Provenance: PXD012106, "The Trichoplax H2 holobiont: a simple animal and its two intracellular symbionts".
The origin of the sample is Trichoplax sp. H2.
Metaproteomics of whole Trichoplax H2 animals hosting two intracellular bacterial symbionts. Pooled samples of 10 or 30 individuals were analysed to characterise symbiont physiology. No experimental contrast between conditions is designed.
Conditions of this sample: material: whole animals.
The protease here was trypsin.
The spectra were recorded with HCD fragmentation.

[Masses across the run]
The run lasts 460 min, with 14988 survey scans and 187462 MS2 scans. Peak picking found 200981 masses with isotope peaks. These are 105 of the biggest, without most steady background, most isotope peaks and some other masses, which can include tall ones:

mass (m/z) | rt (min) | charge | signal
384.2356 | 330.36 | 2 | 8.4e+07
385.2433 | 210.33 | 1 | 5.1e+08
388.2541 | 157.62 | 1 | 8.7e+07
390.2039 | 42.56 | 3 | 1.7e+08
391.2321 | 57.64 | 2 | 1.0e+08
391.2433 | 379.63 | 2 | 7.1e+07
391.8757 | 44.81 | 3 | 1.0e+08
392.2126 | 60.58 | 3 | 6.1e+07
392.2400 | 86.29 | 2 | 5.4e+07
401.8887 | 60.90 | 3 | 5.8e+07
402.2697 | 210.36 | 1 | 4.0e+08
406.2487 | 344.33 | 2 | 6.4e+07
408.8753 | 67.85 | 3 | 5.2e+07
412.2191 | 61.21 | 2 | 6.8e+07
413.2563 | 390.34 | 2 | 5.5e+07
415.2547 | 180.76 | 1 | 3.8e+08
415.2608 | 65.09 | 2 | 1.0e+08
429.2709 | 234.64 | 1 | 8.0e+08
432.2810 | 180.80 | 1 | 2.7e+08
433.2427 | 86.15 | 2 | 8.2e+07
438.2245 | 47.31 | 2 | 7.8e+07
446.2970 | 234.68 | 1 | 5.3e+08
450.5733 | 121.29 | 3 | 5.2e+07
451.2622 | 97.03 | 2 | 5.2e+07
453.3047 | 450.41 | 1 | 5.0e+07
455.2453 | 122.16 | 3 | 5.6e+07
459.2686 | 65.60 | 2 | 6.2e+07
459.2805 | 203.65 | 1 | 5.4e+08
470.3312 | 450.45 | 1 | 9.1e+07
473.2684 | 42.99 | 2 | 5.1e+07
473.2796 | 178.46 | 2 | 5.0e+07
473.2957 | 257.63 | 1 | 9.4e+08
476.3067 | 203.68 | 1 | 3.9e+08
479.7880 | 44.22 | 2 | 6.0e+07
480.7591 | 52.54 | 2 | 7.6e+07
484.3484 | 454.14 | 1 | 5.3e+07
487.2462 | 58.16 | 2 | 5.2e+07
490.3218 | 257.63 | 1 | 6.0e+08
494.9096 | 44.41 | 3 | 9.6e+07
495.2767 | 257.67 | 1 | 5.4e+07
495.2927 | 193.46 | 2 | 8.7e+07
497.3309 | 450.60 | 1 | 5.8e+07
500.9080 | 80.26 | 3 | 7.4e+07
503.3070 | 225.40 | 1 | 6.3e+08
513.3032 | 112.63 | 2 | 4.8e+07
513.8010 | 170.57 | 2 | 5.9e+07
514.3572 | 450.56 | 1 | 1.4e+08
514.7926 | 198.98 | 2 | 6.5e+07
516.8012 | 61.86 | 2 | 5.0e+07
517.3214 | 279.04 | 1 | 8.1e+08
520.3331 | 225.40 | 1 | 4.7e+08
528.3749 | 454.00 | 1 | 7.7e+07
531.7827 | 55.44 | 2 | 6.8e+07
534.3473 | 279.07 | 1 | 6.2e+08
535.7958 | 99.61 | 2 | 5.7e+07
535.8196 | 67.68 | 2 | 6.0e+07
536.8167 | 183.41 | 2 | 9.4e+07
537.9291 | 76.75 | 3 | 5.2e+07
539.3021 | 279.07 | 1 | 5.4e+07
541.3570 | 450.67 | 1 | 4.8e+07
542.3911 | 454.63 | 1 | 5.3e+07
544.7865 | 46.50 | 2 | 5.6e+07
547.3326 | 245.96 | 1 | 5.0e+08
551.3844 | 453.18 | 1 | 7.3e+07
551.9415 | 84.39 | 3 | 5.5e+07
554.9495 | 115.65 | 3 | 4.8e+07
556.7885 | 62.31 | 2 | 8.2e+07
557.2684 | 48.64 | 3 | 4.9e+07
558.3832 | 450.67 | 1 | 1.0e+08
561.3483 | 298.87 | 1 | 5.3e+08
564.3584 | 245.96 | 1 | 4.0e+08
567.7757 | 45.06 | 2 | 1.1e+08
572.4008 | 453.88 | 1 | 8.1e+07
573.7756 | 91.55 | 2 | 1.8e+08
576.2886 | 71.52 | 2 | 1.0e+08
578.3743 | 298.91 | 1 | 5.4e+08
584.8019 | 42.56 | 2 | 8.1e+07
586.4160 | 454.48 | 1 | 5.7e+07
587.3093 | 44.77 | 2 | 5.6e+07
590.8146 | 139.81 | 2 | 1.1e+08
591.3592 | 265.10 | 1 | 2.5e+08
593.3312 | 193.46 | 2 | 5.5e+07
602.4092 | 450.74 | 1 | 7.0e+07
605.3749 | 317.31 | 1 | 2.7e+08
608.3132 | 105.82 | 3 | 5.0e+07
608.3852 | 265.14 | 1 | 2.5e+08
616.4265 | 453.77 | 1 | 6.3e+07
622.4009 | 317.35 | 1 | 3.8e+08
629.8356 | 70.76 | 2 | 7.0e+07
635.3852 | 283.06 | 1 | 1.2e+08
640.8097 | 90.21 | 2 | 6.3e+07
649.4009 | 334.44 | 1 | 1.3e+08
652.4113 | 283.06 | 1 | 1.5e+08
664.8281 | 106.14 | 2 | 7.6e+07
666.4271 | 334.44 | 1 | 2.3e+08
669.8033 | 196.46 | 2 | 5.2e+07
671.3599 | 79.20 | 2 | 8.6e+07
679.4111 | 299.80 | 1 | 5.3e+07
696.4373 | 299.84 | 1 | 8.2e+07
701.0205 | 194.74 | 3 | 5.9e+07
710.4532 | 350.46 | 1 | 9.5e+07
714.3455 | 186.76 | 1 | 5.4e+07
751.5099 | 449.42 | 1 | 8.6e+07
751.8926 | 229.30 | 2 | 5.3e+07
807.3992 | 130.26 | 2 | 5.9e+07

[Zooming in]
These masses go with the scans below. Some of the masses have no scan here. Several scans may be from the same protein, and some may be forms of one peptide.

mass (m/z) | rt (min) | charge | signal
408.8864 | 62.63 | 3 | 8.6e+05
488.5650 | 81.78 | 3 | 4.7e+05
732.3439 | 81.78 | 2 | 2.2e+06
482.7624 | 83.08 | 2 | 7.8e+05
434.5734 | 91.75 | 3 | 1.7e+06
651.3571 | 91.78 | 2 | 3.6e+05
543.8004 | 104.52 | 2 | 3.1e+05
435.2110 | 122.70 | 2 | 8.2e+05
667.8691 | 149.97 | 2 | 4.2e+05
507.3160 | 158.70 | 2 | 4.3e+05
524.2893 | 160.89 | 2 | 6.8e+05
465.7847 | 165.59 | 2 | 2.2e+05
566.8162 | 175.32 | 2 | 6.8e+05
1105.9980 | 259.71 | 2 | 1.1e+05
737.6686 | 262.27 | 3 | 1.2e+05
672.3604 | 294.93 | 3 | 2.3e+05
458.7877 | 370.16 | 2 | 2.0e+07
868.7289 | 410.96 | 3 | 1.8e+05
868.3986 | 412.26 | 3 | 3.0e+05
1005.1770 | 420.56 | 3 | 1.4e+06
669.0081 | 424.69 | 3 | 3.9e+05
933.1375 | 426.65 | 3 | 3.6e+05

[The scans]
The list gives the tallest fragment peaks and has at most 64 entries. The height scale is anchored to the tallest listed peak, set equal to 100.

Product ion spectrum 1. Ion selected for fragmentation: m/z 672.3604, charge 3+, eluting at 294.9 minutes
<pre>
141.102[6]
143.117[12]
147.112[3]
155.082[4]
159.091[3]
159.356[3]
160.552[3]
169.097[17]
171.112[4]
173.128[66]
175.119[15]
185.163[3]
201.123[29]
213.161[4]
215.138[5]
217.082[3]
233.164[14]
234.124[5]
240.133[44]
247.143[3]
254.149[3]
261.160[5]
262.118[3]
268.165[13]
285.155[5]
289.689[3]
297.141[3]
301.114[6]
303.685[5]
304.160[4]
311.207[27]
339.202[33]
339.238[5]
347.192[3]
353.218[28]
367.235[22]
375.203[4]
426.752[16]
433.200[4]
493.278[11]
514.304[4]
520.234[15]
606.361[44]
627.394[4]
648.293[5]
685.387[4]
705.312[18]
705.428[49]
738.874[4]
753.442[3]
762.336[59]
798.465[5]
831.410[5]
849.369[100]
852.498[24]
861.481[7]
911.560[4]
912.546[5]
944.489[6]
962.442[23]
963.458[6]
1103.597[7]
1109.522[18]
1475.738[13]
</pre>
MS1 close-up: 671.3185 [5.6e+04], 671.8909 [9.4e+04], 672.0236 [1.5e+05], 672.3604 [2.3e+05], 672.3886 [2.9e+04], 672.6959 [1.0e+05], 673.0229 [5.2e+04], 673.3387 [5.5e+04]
Potential peptides: unknown

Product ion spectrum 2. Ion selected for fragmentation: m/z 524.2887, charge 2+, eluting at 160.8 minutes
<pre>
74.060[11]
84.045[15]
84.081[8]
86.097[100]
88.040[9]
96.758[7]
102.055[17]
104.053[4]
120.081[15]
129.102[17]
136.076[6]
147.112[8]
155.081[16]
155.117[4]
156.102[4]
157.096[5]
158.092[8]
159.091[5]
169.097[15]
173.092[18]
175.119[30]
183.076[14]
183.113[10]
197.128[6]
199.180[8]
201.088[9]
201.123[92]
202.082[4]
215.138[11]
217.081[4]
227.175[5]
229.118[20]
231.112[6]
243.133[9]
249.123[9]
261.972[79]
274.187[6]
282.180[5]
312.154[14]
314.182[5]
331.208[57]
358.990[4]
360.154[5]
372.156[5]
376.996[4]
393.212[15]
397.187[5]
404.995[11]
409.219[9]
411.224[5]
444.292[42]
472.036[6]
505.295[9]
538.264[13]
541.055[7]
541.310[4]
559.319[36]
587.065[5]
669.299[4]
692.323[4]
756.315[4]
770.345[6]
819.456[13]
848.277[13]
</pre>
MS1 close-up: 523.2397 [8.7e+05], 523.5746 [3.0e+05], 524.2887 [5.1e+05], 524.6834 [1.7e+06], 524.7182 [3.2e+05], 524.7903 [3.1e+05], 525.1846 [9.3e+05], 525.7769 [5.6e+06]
Potential peptides: unknown

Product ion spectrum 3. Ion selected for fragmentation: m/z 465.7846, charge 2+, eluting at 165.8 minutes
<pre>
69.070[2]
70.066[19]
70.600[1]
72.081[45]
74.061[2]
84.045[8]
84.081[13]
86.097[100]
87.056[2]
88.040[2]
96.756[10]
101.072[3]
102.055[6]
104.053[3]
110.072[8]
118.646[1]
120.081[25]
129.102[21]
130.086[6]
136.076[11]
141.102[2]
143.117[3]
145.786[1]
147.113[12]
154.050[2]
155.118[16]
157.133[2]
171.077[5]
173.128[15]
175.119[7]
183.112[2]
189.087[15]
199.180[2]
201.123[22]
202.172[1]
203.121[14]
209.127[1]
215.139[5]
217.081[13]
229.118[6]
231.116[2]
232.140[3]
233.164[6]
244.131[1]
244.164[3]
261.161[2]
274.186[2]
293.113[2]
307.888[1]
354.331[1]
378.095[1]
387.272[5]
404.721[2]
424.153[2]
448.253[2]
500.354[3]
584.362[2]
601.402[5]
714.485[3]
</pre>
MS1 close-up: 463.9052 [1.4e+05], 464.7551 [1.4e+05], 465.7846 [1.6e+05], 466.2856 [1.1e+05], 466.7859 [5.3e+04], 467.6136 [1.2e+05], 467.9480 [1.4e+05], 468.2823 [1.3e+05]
Potential peptides:
1. SELTLIVR	high, 99%
Annotated peaks: y1 = 175.119, y2 = 274.186, y3 = 387.272, y4 = 500.354, y5 = 601.402, y6 = 714.485, b2 = 217.081, a2 = 189.087, internal-LT = 215.139, immonium V = 72.081, immonium T = 74.061, immonium E-H2O = 84.045, immonium L/I = 86.097, immonium E = 102.055

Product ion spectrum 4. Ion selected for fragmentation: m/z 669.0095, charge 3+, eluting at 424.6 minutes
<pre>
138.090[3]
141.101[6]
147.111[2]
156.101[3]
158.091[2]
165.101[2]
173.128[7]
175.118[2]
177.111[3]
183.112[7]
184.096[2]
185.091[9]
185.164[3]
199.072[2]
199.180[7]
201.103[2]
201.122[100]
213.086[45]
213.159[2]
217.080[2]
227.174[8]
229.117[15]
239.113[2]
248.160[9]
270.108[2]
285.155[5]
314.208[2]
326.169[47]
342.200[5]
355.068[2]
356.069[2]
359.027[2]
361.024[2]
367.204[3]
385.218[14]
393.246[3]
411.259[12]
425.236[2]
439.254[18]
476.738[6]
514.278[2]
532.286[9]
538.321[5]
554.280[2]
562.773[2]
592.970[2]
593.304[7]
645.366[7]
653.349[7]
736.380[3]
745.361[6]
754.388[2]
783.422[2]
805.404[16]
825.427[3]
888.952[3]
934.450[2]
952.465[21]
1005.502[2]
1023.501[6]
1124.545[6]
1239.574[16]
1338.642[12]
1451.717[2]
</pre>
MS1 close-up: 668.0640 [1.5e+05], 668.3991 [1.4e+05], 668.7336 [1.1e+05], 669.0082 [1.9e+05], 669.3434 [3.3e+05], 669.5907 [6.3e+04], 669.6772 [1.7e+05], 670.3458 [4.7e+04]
Potential peptides:
1. DLPDLIVDTAFC(cam)LFHTK	high, 99%
Annotated peaks: y1 = 147.111, y2 = 248.160, y3 = 385.218, y4 = 532.286, y5 = 645.366, y6 = 805.404, y7 = 952.465, y7 2+ = 476.738, y8 = 1023.501, y9 = 1124.545, y9 2+ = 562.773, y10 = 1239.574, y11 = 1338.642, y12 = 1451.717, y15 2+ = 888.952, y15 3+ = 592.970, b2 = 229.117, b3 = 326.169, b5 = 554.280, y3-H2O = 367.204, y4-H2O = 514.278, y7-H2O = 934.450, y8-H2O = 1005.502, a2 = 201.122, internal-PD-CO = 185.091, internal-IV-CO = 185.164, internal-DT-H2O = 199.072, internal-LI-CO = 199.180, internal-PD = 213.086, internal-IV = 213.159, internal-DT = 217.080, internal-LI = 227.174, internal-HT = 239.113, internal-DLI = 342.200, internal-LPDL = 439.254, internal-PDLIV = 538.321, internal-PDLIVD = 653.349

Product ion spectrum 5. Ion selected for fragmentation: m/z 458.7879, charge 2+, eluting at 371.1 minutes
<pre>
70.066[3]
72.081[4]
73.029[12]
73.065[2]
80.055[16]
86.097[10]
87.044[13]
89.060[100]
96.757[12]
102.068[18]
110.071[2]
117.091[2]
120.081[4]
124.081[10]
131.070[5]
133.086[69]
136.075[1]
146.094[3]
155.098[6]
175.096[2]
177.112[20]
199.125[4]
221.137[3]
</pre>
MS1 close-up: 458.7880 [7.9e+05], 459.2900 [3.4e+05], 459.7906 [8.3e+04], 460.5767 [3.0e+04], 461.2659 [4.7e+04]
Potential peptides: no peptide assigned

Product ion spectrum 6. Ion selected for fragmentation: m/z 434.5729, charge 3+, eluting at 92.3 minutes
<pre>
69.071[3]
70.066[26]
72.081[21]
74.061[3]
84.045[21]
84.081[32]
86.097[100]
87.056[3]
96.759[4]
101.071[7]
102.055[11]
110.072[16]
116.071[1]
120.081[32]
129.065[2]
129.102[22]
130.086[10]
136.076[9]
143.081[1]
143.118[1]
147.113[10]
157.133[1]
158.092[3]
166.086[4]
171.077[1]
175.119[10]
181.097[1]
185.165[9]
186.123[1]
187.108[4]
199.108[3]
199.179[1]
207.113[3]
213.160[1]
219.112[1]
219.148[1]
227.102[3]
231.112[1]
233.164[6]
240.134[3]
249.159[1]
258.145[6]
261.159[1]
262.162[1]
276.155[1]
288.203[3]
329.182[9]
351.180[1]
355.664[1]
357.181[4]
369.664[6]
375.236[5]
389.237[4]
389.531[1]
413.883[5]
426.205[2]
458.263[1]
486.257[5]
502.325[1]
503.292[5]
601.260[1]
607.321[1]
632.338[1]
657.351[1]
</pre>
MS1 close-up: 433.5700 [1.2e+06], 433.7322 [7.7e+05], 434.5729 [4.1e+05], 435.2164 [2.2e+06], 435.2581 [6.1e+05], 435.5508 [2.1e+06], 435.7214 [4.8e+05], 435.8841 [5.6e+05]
Potential peptides:
1. KEDLIAEQSLR	high, 99%
Annotated peaks: y1 = 175.119, y2 = 288.203, y3 = 375.236, y4 = 503.292, y5 = 632.338, b2 = 258.145, b4 = 486.257, y1-NH3 = 158.092, b2-H2O = 240.134, a4 = 458.263, internal-QSL = 329.182, immonium E-H2O = 84.045, immonium K-NH3 = 84.081, immonium L/I = 86.097, immonium Q = 101.071, immonium E = 102.055

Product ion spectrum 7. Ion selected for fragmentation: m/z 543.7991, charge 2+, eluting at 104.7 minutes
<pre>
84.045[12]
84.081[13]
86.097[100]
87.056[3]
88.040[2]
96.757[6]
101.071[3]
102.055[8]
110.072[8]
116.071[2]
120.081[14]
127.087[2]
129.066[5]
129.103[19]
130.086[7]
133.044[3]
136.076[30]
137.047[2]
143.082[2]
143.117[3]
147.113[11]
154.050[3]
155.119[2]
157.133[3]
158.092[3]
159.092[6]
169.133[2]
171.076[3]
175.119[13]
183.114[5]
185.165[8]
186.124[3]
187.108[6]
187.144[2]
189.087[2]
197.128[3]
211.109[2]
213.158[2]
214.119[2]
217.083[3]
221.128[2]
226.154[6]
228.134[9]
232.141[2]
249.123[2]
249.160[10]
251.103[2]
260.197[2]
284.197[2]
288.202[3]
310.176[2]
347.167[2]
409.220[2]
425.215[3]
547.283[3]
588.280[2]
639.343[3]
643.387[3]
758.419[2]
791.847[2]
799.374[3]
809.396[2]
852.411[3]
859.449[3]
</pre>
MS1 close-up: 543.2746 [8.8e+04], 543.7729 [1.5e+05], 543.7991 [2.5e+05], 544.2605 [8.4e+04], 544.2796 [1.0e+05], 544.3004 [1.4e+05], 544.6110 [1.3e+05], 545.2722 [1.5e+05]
Potential peptides:
1. LNTDANAVLR	medium, 65%
2. something else	very low, 35%
Annotated peaks: y1 = 175.119, y2 = 288.202, y6 = 643.387, y7 = 758.419, b2 = 228.134, y1-NH3 = 158.092, b2-NH3 = 211.109, internal-AVL = 284.197, immonium L/I = 86.097, immonium N = 87.056, immonium D = 88.040

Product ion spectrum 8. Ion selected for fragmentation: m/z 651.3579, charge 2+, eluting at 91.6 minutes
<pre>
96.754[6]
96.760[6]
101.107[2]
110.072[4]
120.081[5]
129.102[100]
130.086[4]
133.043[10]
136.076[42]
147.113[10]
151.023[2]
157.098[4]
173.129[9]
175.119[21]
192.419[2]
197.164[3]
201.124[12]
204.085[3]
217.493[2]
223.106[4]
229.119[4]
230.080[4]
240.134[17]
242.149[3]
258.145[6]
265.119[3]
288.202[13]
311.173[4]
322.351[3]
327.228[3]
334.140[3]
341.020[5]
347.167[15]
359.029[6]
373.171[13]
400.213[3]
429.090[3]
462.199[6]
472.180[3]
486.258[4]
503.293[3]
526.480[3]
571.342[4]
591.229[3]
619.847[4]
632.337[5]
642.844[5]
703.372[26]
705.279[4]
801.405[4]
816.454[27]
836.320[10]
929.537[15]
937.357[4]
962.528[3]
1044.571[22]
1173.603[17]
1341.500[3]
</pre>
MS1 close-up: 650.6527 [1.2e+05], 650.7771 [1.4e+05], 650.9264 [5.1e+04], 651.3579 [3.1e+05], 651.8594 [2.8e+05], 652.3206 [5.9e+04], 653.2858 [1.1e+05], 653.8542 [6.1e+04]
Same neutral mass as scan 6, in a different charge state. Shared peaks include scan 6's b2, b4, y1, y2, y4 and y5.
Potential peptides:
1. KEDLIAEQSLR	high, 99%
Annotated peaks: y1 = 175.119, y2 = 288.202, y4 = 503.293, y5 = 632.337, y6 = 703.372, y7 = 816.454, y8 = 929.537, y9 = 1044.571, y10 = 1173.603, b2 = 258.145, b3 = 373.171, b4 = 486.258, b7 2+ = 400.213, b2-H2O = 240.134, a1 = 101.107, precursor-NH3 2+ = 642.844

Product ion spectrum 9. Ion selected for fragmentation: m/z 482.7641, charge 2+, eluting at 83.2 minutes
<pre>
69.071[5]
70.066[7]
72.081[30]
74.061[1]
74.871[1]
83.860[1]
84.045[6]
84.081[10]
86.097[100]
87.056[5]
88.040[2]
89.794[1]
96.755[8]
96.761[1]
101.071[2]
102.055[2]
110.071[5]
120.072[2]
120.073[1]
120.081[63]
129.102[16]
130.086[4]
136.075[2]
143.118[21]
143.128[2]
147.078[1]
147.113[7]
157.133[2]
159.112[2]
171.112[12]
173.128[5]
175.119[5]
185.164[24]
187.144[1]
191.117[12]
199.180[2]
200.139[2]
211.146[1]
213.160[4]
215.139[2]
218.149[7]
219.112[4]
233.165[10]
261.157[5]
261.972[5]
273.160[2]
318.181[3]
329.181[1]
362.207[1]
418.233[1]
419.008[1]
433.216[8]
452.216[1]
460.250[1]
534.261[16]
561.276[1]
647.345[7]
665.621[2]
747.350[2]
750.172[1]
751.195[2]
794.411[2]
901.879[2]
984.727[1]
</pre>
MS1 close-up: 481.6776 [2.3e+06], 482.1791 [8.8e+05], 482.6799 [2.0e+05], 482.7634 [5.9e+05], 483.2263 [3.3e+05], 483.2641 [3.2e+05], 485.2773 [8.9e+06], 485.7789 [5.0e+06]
Potential peptides:
1. AVFITGSNR	high, 98%
Annotated peaks: y1 = 175.119, y4 = 433.216, y5 = 534.261, y6 = 647.345, y7 = 794.411, b2 = 171.112, b3 = 318.181, a2 = 143.118, internal-IT-CO = 187.144, internal-IT = 215.139, internal-FI-CO = 233.165, internal-FI = 261.157, internal-FIT = 362.207, immonium V = 72.081, immonium T = 74.061, immonium L/I = 86.097, immonium N = 87.056, immonium F = 120.081

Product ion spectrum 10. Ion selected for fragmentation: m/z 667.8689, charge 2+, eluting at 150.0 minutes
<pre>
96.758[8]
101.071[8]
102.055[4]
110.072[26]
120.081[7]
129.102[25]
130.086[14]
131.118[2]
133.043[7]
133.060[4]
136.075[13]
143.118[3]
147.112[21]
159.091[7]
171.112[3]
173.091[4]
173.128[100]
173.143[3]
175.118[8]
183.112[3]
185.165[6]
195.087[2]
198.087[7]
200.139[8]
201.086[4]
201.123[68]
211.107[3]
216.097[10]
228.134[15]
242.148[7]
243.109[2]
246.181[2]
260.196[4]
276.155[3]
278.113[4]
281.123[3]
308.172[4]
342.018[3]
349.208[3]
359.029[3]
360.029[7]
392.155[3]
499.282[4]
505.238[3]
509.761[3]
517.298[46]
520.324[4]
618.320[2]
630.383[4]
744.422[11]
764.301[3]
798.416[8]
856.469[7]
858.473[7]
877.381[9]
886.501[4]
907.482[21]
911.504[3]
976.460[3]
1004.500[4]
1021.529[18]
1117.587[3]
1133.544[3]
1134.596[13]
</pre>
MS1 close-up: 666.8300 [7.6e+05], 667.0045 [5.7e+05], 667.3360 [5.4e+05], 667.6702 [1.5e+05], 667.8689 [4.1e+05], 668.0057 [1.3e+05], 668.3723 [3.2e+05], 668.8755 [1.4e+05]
Potential peptides:
1. TVINYNIPATTK	high, 99%
Annotated peaks: y1 = 147.112, y3 = 349.208, y5 = 517.298, y6 = 630.383, y7 = 744.422, y8 = 907.482, y9 = 1021.529, b2 = 201.123, y1-H2O = 129.102, y1-NH3 = 130.086, y5-H2O = 499.282, y9-NH3 = 1004.500, y10-NH3 = 1117.587, b2-H2O = 183.112, a2 = 173.128, internal-AT = 173.091, internal-IN-CO = 200.139, internal-IN = 228.134, internal-NY = 278.113, internal-NYN = 392.155, internal-INYN = 505.238, immonium Y = 136.075

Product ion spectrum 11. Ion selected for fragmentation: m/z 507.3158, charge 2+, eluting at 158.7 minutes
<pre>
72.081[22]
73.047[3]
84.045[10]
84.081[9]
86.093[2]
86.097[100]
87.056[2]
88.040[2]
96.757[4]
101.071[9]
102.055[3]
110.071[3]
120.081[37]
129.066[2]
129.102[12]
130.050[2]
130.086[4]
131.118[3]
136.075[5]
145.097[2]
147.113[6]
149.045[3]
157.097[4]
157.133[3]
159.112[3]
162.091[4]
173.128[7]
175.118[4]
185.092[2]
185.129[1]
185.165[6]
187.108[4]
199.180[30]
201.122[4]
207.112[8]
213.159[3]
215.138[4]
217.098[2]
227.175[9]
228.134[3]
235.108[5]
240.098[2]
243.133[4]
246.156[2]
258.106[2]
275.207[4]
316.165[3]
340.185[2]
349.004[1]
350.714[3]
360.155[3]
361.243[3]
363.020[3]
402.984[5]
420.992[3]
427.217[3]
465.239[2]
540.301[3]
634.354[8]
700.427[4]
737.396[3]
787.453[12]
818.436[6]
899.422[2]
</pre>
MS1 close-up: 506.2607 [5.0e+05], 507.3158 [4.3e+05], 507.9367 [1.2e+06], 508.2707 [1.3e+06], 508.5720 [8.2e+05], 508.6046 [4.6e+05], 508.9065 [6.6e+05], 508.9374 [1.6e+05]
Potential peptides:
1. IISPEIITK	high, 98%
Annotated peaks: y1 = 147.113, y3 = 361.243, y6 = 700.427, y6 2+ = 350.714, y7 = 787.453, b2 = 227.175, b5 = 540.301, y1-H2O = 129.102, y1-NH3 = 130.086, a2 = 199.180, internal-PEI = 340.185, internal-ISPE = 427.217, immonium E-H2O = 84.045, immonium K-NH3 = 84.081, immonium L/I = 86.097, immonium E = 102.055

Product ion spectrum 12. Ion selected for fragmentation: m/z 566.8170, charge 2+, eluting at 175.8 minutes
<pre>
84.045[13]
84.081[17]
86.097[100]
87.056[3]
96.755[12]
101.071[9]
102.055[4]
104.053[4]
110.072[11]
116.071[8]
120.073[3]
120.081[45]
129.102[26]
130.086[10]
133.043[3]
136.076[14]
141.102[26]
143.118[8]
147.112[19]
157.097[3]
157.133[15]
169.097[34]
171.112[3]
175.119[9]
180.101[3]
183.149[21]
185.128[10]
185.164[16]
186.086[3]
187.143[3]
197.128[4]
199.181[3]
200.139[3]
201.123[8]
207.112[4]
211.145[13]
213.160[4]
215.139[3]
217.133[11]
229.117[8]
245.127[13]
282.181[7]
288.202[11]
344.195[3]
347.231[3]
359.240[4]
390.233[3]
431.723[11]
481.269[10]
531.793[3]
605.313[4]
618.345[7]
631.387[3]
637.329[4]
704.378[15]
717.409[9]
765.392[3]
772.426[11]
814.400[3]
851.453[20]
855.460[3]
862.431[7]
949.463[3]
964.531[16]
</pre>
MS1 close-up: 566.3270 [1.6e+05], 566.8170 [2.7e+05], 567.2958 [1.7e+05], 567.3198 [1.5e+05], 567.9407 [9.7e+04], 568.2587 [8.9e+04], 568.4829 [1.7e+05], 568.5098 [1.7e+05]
Potential peptides:
1. APLFVEESIK	high, 99%
Annotated peaks: y1 = 147.112, y3 = 347.231, y5 = 605.313, y6 = 704.378, y7 = 851.453, y8 = 964.531, b2 = 169.097, b3 = 282.181, y1-H2O = 129.102, y1-NH3 = 130.086, a2 = 141.102, internal-PL-CO = 183.149, internal-SI = 201.123, internal-PL = 211.145, internal-VE = 229.117, immonium E-H2O = 84.045, immonium K-NH3 = 84.081, immonium L/I = 86.097, immonium E = 102.055, immonium F = 120.081

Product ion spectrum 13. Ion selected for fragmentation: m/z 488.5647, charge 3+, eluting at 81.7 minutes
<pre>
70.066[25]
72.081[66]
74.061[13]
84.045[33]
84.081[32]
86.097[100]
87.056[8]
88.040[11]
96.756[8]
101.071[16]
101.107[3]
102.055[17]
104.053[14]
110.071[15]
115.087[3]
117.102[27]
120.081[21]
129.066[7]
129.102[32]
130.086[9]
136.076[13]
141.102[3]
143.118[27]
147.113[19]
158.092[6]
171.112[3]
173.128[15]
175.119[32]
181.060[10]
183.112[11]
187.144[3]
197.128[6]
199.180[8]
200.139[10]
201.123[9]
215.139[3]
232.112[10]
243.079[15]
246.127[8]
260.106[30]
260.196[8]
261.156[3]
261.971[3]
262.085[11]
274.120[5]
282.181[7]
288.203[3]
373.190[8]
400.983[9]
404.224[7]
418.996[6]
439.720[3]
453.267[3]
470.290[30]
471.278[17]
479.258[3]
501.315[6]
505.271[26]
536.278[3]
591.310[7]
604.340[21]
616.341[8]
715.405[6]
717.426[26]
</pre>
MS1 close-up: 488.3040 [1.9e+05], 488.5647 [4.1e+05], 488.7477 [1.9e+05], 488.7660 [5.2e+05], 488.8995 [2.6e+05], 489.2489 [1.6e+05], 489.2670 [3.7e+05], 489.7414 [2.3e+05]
Potential peptides:
1. NLQEQMESGSNVK	low, 60%
2. something else	low, 40%
Annotated peaks: y1 = 147.113, y1 2+ = 74.061, y6 = 591.310, y1-H2O = 129.102, y1-NH3 = 130.086, a1 = 87.056, a2 = 200.139, immonium V = 72.081, immonium E-H2O = 84.045, immonium K-NH3 = 84.081, immonium L/I = 86.097, immonium Q = 101.071, immonium K = 101.107, immonium E = 102.055, immonium M = 104.053
Probably mixed in: VC(cam)LVTGATR/2 at m/z 488.77, with y1 = 175.119, b2 = 260.106, b3 = 373.190, y4 = 404.224, y5 = 505.271, y6 = 604.340, y7 = 717.426

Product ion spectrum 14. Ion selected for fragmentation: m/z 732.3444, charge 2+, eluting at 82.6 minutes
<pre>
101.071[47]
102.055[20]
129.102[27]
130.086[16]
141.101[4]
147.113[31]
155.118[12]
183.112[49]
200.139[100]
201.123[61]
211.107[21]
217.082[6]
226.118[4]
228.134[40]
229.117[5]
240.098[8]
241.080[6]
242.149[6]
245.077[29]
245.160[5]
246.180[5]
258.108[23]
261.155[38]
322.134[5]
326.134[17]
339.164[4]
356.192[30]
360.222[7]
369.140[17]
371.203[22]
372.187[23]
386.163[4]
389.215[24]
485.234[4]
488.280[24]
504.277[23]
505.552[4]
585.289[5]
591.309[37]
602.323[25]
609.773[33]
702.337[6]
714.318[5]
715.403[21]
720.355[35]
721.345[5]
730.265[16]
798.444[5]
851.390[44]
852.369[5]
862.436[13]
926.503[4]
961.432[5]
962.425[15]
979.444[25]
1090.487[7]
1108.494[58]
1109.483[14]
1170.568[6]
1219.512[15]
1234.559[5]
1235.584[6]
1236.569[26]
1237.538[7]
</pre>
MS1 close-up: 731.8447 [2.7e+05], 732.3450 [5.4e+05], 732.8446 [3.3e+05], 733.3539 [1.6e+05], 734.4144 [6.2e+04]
Potential peptides:
1. NLQEQMESGSNVK	high, 99%
Annotated peaks: y1 = 147.113, y2 = 246.180, y3 = 360.222, y5 = 504.277, y6 = 591.309, y7 = 720.355, y8 = 851.390, y9 = 979.444, y10 = 1108.494, b2 = 228.134, b3 = 356.192, b4 = 485.234, y1-H2O = 129.102, y1-NH3 = 130.086, y7-H2O = 702.337, y9-H2O = 961.432, y9-NH3 = 962.425, y10-H2O = 1090.487, y11-H2O 2+ = 609.773, b2-NH3 = 211.107, b3-NH3 = 339.164, a2 = 200.139, internal-ES = 217.082, internal-QE-H2O = 240.098, internal-LQ = 242.149, internal-QE = 258.108, immonium Q = 101.071, immonium E = 102.055

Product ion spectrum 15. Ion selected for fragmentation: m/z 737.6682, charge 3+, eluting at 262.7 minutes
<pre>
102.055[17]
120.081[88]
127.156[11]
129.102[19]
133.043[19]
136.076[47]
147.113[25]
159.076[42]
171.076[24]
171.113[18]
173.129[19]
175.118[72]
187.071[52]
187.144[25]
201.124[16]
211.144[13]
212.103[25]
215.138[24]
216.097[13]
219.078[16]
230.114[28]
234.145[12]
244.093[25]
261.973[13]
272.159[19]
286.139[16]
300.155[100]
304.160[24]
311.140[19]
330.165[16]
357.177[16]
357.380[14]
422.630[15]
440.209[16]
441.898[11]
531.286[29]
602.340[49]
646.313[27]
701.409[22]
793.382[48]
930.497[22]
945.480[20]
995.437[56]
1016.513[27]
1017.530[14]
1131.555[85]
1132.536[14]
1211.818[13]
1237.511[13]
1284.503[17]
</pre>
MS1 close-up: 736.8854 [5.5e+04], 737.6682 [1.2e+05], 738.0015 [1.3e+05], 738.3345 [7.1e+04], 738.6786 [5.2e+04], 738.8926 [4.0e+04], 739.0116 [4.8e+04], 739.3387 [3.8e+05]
Potential peptides:
1. DAIITGLNEC(cam)ESDFDQVER	high, 99%
Annotated peaks: y1 = 175.118, y2 = 304.160, y4 = 531.286, y5 = 646.313, y6 = 793.382, y8 = 995.437, y10 = 1284.503, b2 = 187.071, b3 = 300.155, a2 = 159.076, a3 = 272.159, internal-GL = 171.113, internal-IT-CO = 187.144, internal-IT = 215.138, internal-NE-CO = 216.097, internal-NE = 244.093, internal-LNE = 357.177, immonium E = 102.055, immonium F = 120.081, immonium C(cam) = 133.043

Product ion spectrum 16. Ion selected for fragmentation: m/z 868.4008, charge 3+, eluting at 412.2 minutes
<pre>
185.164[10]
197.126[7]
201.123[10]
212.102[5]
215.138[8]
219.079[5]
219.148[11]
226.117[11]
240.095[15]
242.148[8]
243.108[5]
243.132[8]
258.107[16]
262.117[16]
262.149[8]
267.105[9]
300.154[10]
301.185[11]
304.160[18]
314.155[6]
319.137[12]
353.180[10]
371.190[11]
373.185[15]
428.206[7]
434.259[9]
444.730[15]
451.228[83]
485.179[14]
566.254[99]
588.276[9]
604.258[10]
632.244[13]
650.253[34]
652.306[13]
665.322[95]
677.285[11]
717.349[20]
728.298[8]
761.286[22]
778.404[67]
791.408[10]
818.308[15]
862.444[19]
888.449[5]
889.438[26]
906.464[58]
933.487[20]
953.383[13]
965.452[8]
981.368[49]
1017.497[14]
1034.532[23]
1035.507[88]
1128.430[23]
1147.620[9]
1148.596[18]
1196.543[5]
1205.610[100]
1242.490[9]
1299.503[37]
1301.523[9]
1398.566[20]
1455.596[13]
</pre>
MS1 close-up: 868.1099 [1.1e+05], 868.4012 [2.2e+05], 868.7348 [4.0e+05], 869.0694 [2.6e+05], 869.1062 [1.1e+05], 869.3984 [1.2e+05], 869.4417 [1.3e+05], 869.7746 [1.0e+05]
Potential peptides:
1. SMEHFEGYFNGVGLEQLVDFER	high, 99%
Annotated peaks: y2 = 304.160, y3 = 451.228, y3 2+ = 226.117, y4 = 566.254, y5 = 665.322, y6 = 778.404, y7 = 906.464, y8 = 1035.507, y9 = 1148.596, y10 = 1205.610, b2 = 219.079, b4 = 485.179, b5 = 632.244, b6 = 761.286, b7 = 818.308, b8 = 981.368, b9 = 1128.430, b10 = 1242.490, b11 = 1299.503, b11 2+ = 650.253, b12 = 1398.566, b13 = 1455.596, b13 2+ = 728.298, y7-H2O = 888.449, y7-NH3 = 889.438, y7-H2O 2+ = 444.730, y8-H2O = 1017.497, a8 = 953.383, internal-LE-CO = 215.138, internal-EQ-H2O = 240.095, internal-QL = 242.148, internal-LE = 243.132, internal-EQ = 258.107, internal-FN = 262.117, internal-GLE = 300.154, internal-FNG = 319.137, internal-LEQ-H2O = 353.180, internal-LEQ = 371.190
Probably mixed in: FVNQYPNTFQFALTAADIESSLK/3 at m/z 868.77, with y4 = 434.259, b5 = 652.306, y7 = 791.408, y8 = 862.444, y9 = 933.487, y10 = 1034.532, y11 = 1147.620

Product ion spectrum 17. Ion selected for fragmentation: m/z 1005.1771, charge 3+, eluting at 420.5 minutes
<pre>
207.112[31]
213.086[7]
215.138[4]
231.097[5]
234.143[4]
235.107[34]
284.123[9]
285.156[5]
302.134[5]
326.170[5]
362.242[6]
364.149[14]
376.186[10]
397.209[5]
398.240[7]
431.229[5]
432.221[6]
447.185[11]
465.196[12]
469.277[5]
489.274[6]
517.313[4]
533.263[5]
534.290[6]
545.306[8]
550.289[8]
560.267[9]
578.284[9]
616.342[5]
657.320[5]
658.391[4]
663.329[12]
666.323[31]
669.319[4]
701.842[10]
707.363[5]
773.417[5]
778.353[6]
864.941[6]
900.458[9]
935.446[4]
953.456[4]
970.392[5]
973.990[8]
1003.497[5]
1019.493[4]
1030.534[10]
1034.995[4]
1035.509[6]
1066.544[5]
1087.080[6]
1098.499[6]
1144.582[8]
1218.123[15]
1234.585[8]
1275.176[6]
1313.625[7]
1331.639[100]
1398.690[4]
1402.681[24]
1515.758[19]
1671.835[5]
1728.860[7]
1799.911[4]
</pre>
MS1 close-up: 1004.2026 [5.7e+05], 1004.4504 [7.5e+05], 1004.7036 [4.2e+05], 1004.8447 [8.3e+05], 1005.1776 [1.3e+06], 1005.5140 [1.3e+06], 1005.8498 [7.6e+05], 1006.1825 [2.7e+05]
Potential peptides:
1. YAETLFDILFAGGVLAPGGTLQDEGDKSK at M+1	high, 99%
Annotated peaks: y2 = 234.143, y3 = 362.242, y5 = 534.290, y6 = 663.329, y7 = 778.353, y9 = 1019.493, y12 = 1234.585, y13 = 1331.639, y13 2+ = 666.323, y14 = 1402.681, y14 2+ = 701.842, y15 = 1515.758, y17 = 1671.835, y18 = 1728.860, y18 2+ = 864.941, y19 = 1799.911, y19 2+ = 900.458, y20 2+ = 973.990, y21 2+ = 1030.534, y22 2+ = 1087.080, y23 2+ = 1144.582, y24 2+ = 1218.123, b2 = 235.107, b3 = 364.149, b4 = 465.196, b5 = 578.284, b8 = 953.456, b9 = 1066.544, b13 = 1398.690, y13-H2O = 1313.625, y13-H2O 2+ = 657.320, b4-H2O = 447.185, b5-H2O = 560.267, b8-H2O = 935.446, a2 = 207.112, a5 = 550.289, internal-ET-H2O = 213.086, internal-TL = 215.138, internal-ET = 231.097, internal-AET-H2O = 284.123, internal-AGGV = 285.156, internal-AET = 302.134, internal-LFD = 376.186

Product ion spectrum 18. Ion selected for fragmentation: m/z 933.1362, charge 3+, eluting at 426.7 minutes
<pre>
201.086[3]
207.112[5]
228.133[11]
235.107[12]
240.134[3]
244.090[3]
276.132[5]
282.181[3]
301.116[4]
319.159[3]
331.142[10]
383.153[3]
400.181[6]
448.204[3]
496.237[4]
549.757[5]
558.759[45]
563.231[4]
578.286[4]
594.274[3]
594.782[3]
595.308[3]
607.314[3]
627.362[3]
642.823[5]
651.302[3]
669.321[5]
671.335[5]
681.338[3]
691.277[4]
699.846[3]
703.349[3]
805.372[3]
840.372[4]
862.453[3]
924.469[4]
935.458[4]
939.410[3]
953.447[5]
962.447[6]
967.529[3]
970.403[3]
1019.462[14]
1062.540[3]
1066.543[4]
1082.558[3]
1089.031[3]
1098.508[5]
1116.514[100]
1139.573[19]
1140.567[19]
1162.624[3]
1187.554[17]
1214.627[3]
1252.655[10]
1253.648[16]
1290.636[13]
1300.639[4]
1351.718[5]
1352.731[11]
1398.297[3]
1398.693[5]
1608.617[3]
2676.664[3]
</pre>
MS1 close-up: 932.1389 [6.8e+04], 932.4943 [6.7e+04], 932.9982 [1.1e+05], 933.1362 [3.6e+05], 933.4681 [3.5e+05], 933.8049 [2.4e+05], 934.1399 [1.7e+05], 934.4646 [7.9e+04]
Potential peptides:
1. YAETLFDILFAGGVLAPGGTLQDEGDK	high, 99%
Annotated peaks: y3 = 319.159, y4 = 448.204, y5 = 563.231, y6 = 691.277, y9 = 962.447, y10 = 1019.462, y11 = 1116.514, y11 2+ = 558.759, y12 = 1187.554, y12 2+ = 594.274, y13 = 1300.639, b2 = 235.107, b5 = 578.286, b7 = 840.372, b8 = 953.447, b9 = 1066.543, b13 = 1398.693, y11-H2O = 1098.508, y11-H2O 2+ = 549.757, b8-H2O = 935.458, a2 = 207.112, internal-AE = 201.086, internal-QD = 244.090, internal-FAG = 276.132, internal-LAP = 282.181

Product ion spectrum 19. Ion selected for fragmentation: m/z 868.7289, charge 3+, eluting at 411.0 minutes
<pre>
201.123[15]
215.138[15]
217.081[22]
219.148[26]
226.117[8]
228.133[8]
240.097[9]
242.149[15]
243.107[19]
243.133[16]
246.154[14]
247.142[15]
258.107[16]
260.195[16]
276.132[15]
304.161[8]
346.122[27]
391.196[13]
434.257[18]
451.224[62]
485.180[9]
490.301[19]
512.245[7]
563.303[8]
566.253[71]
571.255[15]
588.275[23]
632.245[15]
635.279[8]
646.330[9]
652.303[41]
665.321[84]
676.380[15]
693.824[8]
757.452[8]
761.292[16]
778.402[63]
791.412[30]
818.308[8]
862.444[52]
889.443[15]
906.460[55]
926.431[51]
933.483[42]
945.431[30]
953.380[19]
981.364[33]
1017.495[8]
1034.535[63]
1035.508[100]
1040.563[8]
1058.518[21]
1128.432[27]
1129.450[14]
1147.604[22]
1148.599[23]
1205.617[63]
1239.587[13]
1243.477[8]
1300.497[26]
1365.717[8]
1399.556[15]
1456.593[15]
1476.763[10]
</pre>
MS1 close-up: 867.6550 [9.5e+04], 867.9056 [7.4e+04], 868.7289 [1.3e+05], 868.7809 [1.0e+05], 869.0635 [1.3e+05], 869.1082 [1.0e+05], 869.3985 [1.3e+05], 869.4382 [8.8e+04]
Against scan 16, the neutral mass is about 0.98 Da heavier. The peaks in common include that scan's y3 2+, y4, y5, y6, y7, y8, y9 and y10. Shifted by that mass: that scan's b10 to 1243.477, b11 to 1300.497, b12 to 1399.556, b13 to 1456.593.
Potential peptides:
1. SMEHFEGYFN(deam)GVGLEQLVDFER	high, 98%
Annotated peaks: y2 = 304.161, y3 = 451.224, y3 2+ = 226.117, y4 = 566.253, y5 = 665.321, y6 = 778.402, y7 = 906.460, y8 = 1035.508, y9 = 1148.599, y10 = 1205.617, b4 = 485.180, b5 = 632.245, b6 = 761.292, b7 = 818.308, b8 = 981.364, b9 = 1128.432, b10 = 1243.477, b11 = 1300.497, b12 = 1399.556, b13 = 1456.593, y7-NH3 = 889.443, y8-H2O = 1017.495, a8 = 953.380, internal-LE-CO = 215.138, internal-EQ-H2O = 240.097, internal-QL = 242.149, internal-LE = 243.133, internal-EQ = 258.107

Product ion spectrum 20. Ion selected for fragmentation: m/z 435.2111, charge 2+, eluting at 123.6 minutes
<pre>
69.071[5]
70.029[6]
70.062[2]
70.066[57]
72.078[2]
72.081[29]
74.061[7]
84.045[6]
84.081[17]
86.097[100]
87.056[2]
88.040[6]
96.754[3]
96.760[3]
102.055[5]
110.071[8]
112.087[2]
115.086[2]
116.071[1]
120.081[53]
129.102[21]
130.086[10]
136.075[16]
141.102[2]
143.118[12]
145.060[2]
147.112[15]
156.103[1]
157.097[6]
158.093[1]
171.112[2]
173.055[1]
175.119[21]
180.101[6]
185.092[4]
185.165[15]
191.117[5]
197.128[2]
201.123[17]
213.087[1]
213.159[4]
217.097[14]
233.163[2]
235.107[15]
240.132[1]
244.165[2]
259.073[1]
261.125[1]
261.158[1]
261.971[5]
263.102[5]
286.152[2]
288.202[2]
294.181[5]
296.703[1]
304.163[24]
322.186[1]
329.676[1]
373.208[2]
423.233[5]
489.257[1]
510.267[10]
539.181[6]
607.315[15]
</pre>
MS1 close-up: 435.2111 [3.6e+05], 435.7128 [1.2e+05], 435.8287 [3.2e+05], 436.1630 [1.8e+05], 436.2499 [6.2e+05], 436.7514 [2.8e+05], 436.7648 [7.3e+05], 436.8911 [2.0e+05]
Potential peptides:
1. FDPSTFR	fairly high, 95%
Annotated peaks: y1 = 175.119, y2 = 322.186, y3 = 423.233, y4 = 510.267, y5 = 607.315, y5 2+ = 304.163, b2 = 263.102, y1-NH3 = 158.093, a2 = 235.107, immonium P = 70.066, immonium T = 74.061, immonium D = 88.040, immonium R-NH3 = 112.087, immonium F = 120.081

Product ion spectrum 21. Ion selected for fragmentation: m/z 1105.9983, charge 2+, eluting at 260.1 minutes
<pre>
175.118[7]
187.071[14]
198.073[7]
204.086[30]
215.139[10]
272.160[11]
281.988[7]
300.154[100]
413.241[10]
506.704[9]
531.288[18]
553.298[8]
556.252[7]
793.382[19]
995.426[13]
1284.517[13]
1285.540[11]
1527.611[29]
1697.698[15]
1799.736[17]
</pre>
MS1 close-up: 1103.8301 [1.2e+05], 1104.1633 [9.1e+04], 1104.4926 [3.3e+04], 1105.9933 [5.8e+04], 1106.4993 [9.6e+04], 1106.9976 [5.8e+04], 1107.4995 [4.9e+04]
Same neutral mass as scan 15, in a different charge state, but 3 min earlier. Shared peaks include scan 15's b2, b3, y1, y4, y6, y8 and y10.
Potential peptides:
1. DAIITGLNEC(cam)ESDFDQVER	high, 99%
Annotated peaks: y1 = 175.118, y4 = 531.288, y6 = 793.382, y8 = 995.426, y10 = 1284.517, y12 = 1527.611, y14 = 1697.698, b2 = 187.071, b3 = 300.154, b4 = 413.241, b6-H2O = 553.298, a3 = 272.160, internal-IT = 215.139

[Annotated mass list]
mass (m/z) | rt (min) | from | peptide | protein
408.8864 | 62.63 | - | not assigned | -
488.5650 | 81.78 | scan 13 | NLQEQMESGSNVK (uncertain) | W2 domain-containing protein (B3RQ61), if the peptide is right
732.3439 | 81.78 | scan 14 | NLQEQMESGSNVK | W2 domain-containing protein (B3RQ61)
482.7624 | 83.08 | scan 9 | AVFITGSNR | Uncharacterized protein (B3SAN0)
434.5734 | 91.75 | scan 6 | KEDLIAEQSLR | W2 domain-containing protein (B3RQ61)
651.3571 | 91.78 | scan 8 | KEDLIAEQSLR | W2 domain-containing protein (B3RQ61)
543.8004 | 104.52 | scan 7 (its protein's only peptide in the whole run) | LNTDANAVLR (uncertain) | Alpha-1,3-mannosyl-glycoprotein 2-beta-N-acetylglucosaminyltransferase (B3SAL5), if the peptide is right (rests on one peptide)
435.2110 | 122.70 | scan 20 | FDPSTFR | W2 domain-containing protein (B3RQ61)
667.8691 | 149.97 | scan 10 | TVINYNIPATTK | RNA helicase (B3RVT3)
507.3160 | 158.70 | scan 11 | IISPEIITK | RNA helicase (B3RVT3)
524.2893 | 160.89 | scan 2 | not assigned | -
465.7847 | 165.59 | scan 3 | SELTLIVR | W2 domain-containing protein (B3RQ61)
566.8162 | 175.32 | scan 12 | APLFVEESIK | Uncharacterized protein (B3SAN0)
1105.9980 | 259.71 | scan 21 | DAIITGLNEC(cam)ESDFDQVER | W2 domain-containing protein (B3RQ61)
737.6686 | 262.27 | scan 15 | DAIITGLNEC(cam)ESDFDQVER | W2 domain-containing protein (B3RQ61)
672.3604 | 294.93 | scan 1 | not assigned | -
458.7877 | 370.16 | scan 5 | likely a PEG-type polymer or detergent, one of a series 44.026 Da apart in neutral mass | -
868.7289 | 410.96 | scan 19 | SMEHFEGYFN(deam)GVGLEQLVDFER | W2 domain-containing protein (B3RQ61)
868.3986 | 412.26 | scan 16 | SMEHFEGYFNGVGLEQLVDFER | W2 domain-containing protein (B3RQ61)
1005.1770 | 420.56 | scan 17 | YAETLFDILFAGGVLAPGGTLQDEGDKSK at M+1 | W2 domain-containing protein (B3RQ61)
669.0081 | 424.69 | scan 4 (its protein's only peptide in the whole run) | DLPDLIVDTAFC(cam)LFHTK | Uncharacterized protein (B3S954) (rests on one peptide)
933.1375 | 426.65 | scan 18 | YAETLFDILFAGGVLAPGGTLQDEGDK | W2 domain-containing protein (B3RQ61)

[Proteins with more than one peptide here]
- Scans 3, 6, 8, 14, 15, 16, 17, 18, 19, 20 and 21: 8 peptides of W2 domain-containing protein (TRIADDRAFT_63688, B3RQ61, Trichoplax adhaerens). These scans cover residues 17-42, 56-84, 222-243, 257-269, 306-316 and 334-341 of its 415 residues. Scan 13 may belong here too.
- Scans 9 and 12: 2 peptides of Uncharacterized protein (TRIADDRAFT_61317, B3SAN0, Trichoplax adhaerens). These scans cover residues 6-14 and 214-223 of its 250 residues.
- Scans 10 and 11: 2 peptides of RNA helicase (TRIADDRAFT_23405, B3RVT3, Trichoplax adhaerens). These scans cover residues 333-344 and 389-397 of its 463 residues.